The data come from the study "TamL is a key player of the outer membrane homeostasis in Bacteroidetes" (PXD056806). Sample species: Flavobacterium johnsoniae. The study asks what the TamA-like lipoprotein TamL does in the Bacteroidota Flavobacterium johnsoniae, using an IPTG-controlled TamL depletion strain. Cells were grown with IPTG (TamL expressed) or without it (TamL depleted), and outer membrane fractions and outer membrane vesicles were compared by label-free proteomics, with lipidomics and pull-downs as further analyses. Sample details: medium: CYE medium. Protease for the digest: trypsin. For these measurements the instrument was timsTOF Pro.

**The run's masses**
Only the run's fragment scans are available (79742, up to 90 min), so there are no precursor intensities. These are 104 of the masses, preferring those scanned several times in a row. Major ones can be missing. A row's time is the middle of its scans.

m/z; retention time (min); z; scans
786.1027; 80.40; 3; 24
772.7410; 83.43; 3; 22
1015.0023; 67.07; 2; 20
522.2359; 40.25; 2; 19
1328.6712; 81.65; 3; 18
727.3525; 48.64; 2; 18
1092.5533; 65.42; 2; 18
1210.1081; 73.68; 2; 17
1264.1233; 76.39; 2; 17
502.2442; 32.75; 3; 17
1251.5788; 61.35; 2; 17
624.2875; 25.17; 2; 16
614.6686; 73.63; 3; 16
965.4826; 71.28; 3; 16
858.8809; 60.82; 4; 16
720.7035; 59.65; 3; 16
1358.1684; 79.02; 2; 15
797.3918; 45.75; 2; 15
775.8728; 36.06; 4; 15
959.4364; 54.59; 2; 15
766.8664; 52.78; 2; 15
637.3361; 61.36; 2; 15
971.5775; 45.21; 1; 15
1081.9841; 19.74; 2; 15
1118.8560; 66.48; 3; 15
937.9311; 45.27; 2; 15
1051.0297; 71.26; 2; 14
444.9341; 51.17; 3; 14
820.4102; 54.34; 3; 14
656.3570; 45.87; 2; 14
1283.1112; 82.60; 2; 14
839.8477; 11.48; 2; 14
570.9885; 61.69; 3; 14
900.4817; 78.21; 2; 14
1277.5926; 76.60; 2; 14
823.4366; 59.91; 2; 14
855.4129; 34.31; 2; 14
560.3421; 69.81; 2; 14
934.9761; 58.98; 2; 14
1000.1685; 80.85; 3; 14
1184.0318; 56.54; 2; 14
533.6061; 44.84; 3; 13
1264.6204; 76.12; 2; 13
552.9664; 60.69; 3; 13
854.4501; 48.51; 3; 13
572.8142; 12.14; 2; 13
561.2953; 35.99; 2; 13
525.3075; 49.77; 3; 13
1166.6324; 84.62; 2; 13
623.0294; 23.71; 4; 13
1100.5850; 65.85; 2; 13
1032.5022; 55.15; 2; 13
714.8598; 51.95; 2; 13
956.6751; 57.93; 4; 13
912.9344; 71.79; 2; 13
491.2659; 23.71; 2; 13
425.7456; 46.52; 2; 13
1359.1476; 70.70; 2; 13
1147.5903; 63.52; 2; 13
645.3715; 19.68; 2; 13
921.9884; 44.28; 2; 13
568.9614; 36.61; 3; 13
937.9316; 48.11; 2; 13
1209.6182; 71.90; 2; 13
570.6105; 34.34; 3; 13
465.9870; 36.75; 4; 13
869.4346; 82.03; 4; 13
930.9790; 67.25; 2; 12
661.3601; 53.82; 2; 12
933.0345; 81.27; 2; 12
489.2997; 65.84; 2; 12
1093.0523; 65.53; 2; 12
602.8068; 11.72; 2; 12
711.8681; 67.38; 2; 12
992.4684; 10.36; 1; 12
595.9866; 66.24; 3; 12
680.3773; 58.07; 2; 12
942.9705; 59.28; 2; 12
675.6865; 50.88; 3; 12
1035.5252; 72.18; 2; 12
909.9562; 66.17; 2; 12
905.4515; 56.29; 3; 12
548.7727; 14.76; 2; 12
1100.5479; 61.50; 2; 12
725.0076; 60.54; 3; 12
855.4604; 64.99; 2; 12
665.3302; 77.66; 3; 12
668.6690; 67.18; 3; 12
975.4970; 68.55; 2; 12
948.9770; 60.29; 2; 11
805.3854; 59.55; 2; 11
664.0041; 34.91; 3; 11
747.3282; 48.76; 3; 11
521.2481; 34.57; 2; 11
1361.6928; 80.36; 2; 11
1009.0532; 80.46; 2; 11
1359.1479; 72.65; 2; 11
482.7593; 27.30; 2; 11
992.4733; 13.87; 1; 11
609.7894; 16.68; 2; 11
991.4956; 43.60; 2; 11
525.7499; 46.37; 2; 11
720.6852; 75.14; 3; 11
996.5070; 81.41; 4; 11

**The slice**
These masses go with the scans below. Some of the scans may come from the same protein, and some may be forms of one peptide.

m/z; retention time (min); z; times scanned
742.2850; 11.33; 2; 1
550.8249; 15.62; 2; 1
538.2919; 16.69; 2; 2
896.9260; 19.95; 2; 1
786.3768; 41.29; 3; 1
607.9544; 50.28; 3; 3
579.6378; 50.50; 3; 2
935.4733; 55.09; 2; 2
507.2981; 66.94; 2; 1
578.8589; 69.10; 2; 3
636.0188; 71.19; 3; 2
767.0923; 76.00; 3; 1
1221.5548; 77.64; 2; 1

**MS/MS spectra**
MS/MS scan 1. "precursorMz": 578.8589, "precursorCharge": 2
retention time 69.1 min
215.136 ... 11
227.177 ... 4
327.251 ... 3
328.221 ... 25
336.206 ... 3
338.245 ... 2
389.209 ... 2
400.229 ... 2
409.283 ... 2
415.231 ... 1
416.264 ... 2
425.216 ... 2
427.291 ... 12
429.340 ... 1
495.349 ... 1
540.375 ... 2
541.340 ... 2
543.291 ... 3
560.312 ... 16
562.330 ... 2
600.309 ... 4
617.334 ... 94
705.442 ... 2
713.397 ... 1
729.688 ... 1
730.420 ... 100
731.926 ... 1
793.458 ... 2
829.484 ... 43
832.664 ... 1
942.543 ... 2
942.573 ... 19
Putative peptide: TLLVLGGSLGAR
How sure: 99%
Also possible: none close
Fragment annotation: b2 215.14; b3 328.22; b4-H2O 409.28; y4 416.26; b4 427.29; b5 540.38; y6-NH3 543.29; y6 560.31; y7-NH3 600.31; y7 617.33; y8-NH3 713.40; y8 730.42; y9 829.48; y10 942.57

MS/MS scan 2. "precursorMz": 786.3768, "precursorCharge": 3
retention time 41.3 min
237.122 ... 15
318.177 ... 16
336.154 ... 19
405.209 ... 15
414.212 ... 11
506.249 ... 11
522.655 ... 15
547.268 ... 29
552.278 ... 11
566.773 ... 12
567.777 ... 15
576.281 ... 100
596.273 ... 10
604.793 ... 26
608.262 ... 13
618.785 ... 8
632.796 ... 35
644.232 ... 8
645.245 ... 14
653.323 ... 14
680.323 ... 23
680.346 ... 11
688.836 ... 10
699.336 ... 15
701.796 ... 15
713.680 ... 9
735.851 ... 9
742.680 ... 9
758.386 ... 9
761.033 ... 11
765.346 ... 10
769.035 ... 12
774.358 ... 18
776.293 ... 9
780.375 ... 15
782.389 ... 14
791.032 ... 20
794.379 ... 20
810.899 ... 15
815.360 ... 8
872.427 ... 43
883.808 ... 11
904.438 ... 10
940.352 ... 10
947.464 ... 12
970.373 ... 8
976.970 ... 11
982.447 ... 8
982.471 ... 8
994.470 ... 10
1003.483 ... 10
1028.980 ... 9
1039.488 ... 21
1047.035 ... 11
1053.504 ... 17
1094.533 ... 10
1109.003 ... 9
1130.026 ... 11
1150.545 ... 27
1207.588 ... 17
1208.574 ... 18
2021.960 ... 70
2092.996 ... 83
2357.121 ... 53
Putative peptide: TYAPAKENAFNPASTNQFSGNK
How sure: 99%
Also possible: none close
Fragment annotation: a2 237.12; y3 318.18; b3 336.15; y4 405.21; b10²⁺ 547.27; y5 552.28; y11-H2O²⁺ 566.77; y12²⁺ 632.80; y6 680.35; prec-H2O³⁺ 780.38; b15²⁺ 782.39; y7 794.38; b18²⁺ 976.97; y9 982.45; y10 1053.50; y11 1150.55; b11 1207.59; y19 2021.96; y20 2093.00; prec 2357.12

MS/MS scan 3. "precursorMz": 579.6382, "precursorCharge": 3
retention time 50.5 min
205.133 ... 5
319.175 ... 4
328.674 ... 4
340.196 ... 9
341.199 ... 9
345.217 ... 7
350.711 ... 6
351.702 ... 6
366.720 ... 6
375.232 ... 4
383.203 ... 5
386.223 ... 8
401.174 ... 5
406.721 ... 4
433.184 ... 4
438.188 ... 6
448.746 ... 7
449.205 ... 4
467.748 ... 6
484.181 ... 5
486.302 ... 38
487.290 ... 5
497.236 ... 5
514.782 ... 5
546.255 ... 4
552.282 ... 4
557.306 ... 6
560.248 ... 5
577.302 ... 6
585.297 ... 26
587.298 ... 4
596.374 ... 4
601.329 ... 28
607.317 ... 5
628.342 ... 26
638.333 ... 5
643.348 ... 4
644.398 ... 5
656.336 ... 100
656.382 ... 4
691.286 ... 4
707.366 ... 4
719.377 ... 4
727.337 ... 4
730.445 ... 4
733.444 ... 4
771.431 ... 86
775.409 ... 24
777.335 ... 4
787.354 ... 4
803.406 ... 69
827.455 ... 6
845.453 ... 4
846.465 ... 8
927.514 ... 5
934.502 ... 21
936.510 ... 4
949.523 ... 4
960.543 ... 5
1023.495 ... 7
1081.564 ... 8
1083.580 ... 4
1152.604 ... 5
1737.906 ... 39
Putative peptide: RDEAIAFYGLDPNKK
How sure: 99%
Also possible: none close
Fragment annotation: b6²⁺ 328.67; int PNK 340.20; y7²⁺ 386.22; b3 401.17; int YGLD 449.21; y8²⁺ 467.75; y4 486.30; a5 557.31; b5 585.30; y5 601.33; a6 628.34; b6-H2O 638.33; b6 656.34; y7 771.43; a7 775.41; b7 803.41; y8 934.50; b9 1023.50; y9 1081.56; y10 1152.60

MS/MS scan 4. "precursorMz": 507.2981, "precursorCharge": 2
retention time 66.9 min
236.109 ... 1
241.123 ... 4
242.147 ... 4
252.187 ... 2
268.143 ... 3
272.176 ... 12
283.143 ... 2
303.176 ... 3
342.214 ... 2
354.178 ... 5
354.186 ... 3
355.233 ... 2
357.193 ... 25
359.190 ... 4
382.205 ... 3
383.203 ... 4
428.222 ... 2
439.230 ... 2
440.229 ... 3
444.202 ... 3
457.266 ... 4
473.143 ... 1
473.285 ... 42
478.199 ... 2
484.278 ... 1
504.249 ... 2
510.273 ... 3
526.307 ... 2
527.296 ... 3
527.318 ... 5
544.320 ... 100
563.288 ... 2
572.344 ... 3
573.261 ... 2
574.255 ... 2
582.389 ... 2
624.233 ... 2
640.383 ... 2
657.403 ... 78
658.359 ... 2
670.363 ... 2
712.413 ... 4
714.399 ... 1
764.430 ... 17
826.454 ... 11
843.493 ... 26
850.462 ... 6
Putative peptide: GLWIAGLQR
How sure: 99%
Also possible: none close
Fragment annotation: y2 303.18; int IAGL 355.23; b3 357.19; y4 473.29; y5-NH3 527.30; y5 544.32; y6-NH3 640.38; y6 657.40; y7-NH3 826.45; y7 843.49

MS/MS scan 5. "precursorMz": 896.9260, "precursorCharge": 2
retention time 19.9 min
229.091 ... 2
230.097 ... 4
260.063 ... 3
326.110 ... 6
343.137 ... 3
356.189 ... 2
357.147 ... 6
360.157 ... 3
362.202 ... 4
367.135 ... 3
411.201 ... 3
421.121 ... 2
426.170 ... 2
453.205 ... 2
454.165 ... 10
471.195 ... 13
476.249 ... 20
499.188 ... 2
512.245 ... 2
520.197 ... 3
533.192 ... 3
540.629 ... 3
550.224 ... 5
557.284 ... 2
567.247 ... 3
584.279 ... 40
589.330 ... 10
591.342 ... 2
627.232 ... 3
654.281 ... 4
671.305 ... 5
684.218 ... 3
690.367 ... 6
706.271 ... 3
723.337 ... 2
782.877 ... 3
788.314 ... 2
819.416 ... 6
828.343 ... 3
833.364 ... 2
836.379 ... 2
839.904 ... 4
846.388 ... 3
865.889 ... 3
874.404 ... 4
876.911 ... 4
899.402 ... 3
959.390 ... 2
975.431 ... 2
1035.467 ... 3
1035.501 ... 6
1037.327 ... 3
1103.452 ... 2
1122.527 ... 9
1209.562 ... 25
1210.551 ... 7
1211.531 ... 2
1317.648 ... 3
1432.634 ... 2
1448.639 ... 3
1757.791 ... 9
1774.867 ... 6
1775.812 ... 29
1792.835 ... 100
Putative peptide: NNNQISSSEETINQSK
How sure: 90%
Also possible: none close
Fragment annotation: b2 229.09; b3-NH3 326.11; b3 343.14; y3 362.20; b4-NH3 454.17; b4 471.20; y4 476.25; b5-NH3 567.25; b5 584.28; y5 589.33; b6-NH3 654.28; b6 671.31; y6 690.37; y14²⁺ 782.88; y7 819.42; b8-NH3 828.34; y15²⁺ 839.90; y9 1035.50; b10 1103.45; y10 1122.53; y11 1209.56; prec 1792.84

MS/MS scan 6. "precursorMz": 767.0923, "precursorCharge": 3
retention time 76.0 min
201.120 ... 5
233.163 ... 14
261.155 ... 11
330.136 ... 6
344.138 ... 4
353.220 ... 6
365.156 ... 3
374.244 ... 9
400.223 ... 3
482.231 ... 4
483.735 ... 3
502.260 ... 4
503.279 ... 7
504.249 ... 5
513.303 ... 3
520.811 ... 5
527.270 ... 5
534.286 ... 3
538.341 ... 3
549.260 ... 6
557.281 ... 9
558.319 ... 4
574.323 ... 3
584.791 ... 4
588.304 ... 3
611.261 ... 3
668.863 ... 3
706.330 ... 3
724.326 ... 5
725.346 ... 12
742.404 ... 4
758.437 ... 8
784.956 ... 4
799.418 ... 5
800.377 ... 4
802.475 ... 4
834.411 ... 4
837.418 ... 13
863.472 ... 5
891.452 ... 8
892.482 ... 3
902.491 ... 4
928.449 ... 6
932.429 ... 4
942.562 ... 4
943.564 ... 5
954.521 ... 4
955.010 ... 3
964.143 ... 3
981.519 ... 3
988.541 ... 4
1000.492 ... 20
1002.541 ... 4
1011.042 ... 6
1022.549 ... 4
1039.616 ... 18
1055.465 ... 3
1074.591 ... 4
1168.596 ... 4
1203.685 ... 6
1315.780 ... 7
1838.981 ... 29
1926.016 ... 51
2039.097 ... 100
Putative peptide: FILSGGGTGGHIYPAIAIANELK
How sure: 90%
Also possible: none close
Fragment annotation: a2 233.16; int PAIA 353.22; b3 374.24; y4 503.28; y5 574.32; y7 758.44; b18²⁺ 863.47; y9 942.56; y9 M+1 943.56; y21-H2O²⁺ 1011.04; y10 1039.62; y19 1838.98; y20 1926.02; y21 2039.10

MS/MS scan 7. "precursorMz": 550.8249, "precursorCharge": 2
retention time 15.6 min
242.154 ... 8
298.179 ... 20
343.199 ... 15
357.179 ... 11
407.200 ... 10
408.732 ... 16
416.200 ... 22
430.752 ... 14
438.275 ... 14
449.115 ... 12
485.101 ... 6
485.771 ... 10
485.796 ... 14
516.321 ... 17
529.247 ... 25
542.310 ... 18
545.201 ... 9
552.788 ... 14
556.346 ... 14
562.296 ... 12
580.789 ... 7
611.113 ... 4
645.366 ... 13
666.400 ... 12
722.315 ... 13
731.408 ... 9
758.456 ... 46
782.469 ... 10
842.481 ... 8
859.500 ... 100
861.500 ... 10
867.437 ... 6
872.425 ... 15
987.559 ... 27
Putative peptide: LQTIENVRK
How sure: 99%
Also possible: none close
Fragment annotation: b2 242.15; b3 343.20; int IEN 357.18; b4-H2O 438.28; y8-NH3²⁺ 485.77; y4 516.32; prec-NH3²⁺ 542.31; y5 645.37; y6 758.46; y7-NH3 842.48; y7 859.50; y8 987.56

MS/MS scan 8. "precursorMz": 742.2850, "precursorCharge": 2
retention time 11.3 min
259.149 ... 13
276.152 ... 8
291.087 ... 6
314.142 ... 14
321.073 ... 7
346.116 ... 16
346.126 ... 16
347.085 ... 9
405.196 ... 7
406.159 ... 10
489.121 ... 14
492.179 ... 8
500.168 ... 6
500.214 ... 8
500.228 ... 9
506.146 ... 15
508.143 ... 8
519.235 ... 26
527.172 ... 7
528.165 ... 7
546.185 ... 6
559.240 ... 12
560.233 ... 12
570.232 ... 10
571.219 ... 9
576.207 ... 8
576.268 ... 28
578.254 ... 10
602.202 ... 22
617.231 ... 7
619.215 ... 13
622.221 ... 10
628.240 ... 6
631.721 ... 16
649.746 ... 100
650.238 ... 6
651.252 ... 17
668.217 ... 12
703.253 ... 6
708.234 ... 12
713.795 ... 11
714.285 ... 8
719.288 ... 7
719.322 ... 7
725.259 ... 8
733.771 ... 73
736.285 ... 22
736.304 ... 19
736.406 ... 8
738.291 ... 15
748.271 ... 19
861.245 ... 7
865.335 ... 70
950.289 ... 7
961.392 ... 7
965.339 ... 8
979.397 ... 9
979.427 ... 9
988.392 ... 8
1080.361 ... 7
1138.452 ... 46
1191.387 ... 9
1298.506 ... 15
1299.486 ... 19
Putative peptide: GQC(cam)C(cam)LEC(cam)GNEEK
How sure: 99%
Also possible: none close
Fragment annotation: y2 276.15; b3 346.12; y3 405.20; b4-NH3 489.12; b4 506.15; y4 519.24; y5-NH3 559.24; y5 576.27; b5-NH3 602.20; y10²⁺ 649.75; prec-NH3²⁺ 733.77; y6 736.29; b6 748.27; y7 865.34; y8-NH3 961.39; b8 965.34; y9 1138.45; b10-NH3 1191.39; y10 1298.51

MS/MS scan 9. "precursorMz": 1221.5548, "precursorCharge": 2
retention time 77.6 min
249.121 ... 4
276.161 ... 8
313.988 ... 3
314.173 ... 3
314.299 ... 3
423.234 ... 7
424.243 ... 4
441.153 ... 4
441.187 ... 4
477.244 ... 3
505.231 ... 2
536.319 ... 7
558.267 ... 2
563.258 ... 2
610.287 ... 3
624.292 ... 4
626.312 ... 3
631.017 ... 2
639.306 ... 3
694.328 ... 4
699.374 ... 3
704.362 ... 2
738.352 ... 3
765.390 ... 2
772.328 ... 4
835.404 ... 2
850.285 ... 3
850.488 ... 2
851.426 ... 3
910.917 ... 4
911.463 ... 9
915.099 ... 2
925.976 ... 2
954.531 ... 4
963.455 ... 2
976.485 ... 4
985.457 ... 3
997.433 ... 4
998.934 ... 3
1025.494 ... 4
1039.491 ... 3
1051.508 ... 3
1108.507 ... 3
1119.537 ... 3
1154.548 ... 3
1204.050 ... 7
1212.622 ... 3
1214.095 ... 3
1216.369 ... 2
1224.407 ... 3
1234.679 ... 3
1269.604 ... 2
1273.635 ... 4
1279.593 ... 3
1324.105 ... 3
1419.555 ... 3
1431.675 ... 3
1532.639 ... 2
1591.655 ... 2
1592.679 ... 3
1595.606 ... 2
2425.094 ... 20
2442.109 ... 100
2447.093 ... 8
Putative peptide: ALEYFNLC(cam)YNENPDYIFTR
How sure: 99%
Also possible: none close
Fragment annotation: b3 314.17; y3 423.23; y4 536.32; b5 624.29; y5 699.37; b6 738.35; b7 851.43; y7 911.46; y8 1025.49; y9 1154.55; y11 1431.68; y12 1591.66; prec 2442.11

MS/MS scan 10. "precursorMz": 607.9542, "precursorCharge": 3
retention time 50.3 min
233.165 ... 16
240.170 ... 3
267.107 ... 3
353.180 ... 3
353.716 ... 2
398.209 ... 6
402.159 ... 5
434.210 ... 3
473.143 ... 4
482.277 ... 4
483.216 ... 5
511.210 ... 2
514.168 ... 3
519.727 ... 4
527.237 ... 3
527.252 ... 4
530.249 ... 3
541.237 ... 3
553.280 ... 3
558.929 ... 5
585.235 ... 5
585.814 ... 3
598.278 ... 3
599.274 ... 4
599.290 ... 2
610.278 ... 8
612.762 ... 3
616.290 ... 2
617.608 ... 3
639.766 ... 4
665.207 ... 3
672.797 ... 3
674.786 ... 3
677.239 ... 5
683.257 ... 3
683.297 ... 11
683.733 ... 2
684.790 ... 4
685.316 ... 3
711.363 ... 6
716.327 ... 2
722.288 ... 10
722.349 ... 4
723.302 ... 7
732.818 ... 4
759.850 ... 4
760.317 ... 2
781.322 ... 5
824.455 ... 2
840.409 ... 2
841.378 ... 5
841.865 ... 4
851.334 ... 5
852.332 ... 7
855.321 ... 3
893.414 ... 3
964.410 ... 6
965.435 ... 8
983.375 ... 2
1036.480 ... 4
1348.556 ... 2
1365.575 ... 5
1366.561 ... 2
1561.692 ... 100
Putative peptide: FIPVSNEALEDC(cam)HYK
How sure: 99%
Also possible: none close
Fragment annotation: a2 233.17; int SNEA 402.16; y14³⁺ 558.93; int PVSNEA 598.28; y10²⁺ 639.77; y11-NH3²⁺ 674.79; y11²⁺ 683.30; y5 722.29; y12²⁺ 732.82; b8-H2O 840.41; y6 851.33; y7 964.41; y11-NH3 1348.56; y11 1365.58; y13 1561.69

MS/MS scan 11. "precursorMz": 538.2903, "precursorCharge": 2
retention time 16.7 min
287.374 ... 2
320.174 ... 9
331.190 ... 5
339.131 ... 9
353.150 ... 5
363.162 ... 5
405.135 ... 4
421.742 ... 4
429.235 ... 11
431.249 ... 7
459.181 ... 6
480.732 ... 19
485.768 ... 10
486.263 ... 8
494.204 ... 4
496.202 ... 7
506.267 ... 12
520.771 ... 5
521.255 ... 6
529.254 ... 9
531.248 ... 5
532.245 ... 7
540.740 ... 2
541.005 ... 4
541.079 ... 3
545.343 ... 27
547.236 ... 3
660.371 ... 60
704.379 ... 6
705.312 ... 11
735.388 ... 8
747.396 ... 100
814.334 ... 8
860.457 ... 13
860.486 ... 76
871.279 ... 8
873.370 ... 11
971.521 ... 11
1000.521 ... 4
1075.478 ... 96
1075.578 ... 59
Putative peptide: SQLSDIEKR
How sure: 99%
Also possible: none close
Fragment annotation: y7-H2O²⁺ 421.74; int LSDI 429.24; y8-H2O²⁺ 485.77; y8-NH3²⁺ 486.26; b5 531.25; y4 545.34; y5 660.37; y6 747.40; y7 860.49; y8-NH3 971.52; prec 1075.58

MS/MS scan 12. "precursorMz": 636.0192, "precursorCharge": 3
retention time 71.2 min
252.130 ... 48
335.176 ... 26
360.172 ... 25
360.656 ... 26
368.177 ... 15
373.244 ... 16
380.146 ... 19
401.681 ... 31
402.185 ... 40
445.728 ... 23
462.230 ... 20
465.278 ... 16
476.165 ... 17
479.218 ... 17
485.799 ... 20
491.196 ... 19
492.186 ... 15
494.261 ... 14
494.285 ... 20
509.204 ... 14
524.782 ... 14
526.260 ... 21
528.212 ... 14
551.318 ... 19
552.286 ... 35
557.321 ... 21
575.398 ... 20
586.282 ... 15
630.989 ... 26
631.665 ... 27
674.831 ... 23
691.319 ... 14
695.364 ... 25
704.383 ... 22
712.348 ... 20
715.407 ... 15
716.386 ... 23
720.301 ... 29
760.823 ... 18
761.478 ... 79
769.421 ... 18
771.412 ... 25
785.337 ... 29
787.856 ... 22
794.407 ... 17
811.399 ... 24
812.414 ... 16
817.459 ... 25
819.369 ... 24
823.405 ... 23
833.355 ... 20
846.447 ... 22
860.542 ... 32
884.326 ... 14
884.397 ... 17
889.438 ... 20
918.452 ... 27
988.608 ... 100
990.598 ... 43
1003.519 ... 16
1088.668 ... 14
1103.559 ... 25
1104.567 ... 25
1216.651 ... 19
Putative peptide: QQHDPNVVQVSTLLSIK
How sure: 90%
Also possible: none close
Fragment annotation: b6²⁺ 360.66; b7-NH3²⁺ 401.68; y9-H2O²⁺ 485.80; b4-H2O 491.20; b4-NH3 492.19; b4 509.20; b6 720.30; y7 761.48; b14-H2O²⁺ 771.41; b7 819.37; y8 860.54; b8 918.45; y9 988.61

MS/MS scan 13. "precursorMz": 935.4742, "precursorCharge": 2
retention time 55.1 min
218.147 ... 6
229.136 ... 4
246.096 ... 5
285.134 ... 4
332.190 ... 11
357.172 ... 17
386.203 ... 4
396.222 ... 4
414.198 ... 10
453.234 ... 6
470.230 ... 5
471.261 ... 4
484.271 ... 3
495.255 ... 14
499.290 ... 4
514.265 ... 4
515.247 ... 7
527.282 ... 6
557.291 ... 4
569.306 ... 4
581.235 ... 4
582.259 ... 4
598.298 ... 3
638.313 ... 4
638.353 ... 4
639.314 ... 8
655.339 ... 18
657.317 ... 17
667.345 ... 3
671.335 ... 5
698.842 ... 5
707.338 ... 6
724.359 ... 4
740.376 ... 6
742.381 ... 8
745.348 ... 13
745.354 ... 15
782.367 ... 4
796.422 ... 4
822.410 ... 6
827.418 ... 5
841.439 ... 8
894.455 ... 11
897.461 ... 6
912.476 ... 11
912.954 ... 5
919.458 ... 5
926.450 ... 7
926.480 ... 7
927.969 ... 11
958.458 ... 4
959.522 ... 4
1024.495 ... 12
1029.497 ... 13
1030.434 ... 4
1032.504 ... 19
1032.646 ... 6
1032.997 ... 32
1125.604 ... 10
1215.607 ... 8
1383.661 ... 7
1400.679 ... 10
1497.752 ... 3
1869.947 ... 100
Putative peptide: INELGQSVANVSYYNAK
How sure: 99%
Also possible: none close
Fragment annotation: y2 218.15; y3 332.19; b3 357.17; int LGQS 386.20; int NELG 414.20; b4-NH3 453.23; y4 495.26; y9²⁺ 515.25; b5 527.28; b6-NH3 638.31; b6 655.34; b7-H2O 724.36; b7 742.38; y6 745.35; b8 841.44; b9-H2O 894.46; b9 912.48; prec-H2O²⁺ 926.48; y8 958.46; y9 1029.50; b11 1125.60; y11 1215.61; y13-NH3 1383.66; y13 1400.68

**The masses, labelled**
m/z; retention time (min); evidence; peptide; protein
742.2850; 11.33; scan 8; GQC(cam)C(cam)LEC(cam)GNEEK; DUF6985 domain-containing protein (A5FCA2)
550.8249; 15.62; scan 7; LQTIENVRK; bioB
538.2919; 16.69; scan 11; SQLSDIEKR; Outer membrane protein beta-barrel domain-containing protein (A5FNV8)
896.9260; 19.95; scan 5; NNNQISSSEETINQSK; Outer membrane protein beta-barrel domain-containing protein (A5FNV8)
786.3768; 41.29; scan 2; TYAPAKENAFNPASTNQFSGNK; Outer membrane protein beta-barrel domain-containing protein (A5FNV8)
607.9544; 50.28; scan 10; FIPVSNEALEDC(cam)HYK; GH3 auxin-responsive promoter (A0A1J7BTH4)
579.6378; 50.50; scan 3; RDEAIAFYGLDPNKK; murG
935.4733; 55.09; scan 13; INELGQSVANVSYYNAK; Outer membrane protein beta-barrel domain-containing protein (A5FNV8)
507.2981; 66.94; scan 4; GLWIAGLQR; murG
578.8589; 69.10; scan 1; TLLVLGGSLGAR; murG
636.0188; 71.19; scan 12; QQHDPNVVQVSTLLSIK; bioB
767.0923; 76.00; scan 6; FILSGGGTGGHIYPAIAIANELK; murG
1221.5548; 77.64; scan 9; ALEYFNLC(cam)YNENPDYIFTR; DUF6985 domain-containing protein (A5FCA2)

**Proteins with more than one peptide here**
- Scans 1, 3, 4 and 6: 4 peptides of UDP-N-acetylglucosamine--N-acetylmuramyl-(pentapeptide) pyrophosphoryl-undecaprenol N-acetylglucosamine transferase (murG, A5FIY3). These scans cover residues 6-28, 59-67 and 178-204 of its 361 residues.
- Scans 2, 5, 11 and 13: 4 peptides of Outer membrane protein beta-barrel domain-containing protein (Fjoh_0072, A5FNV8). These scans cover residues 113-128, 240-261, 288-296 and 485-501 of its 658 residues.
- Scans 7 and 12: 2 peptides of Biotin synthase (bioB, A5FLT1). These scans cover residues 35-51 and 177-185 of its 363 residues.
- Scans 8 and 9: 2 peptides of DUF6985 domain-containing protein (Fjoh_4150, A5FCA2). These scans cover residues 97-127 of its 314 residues.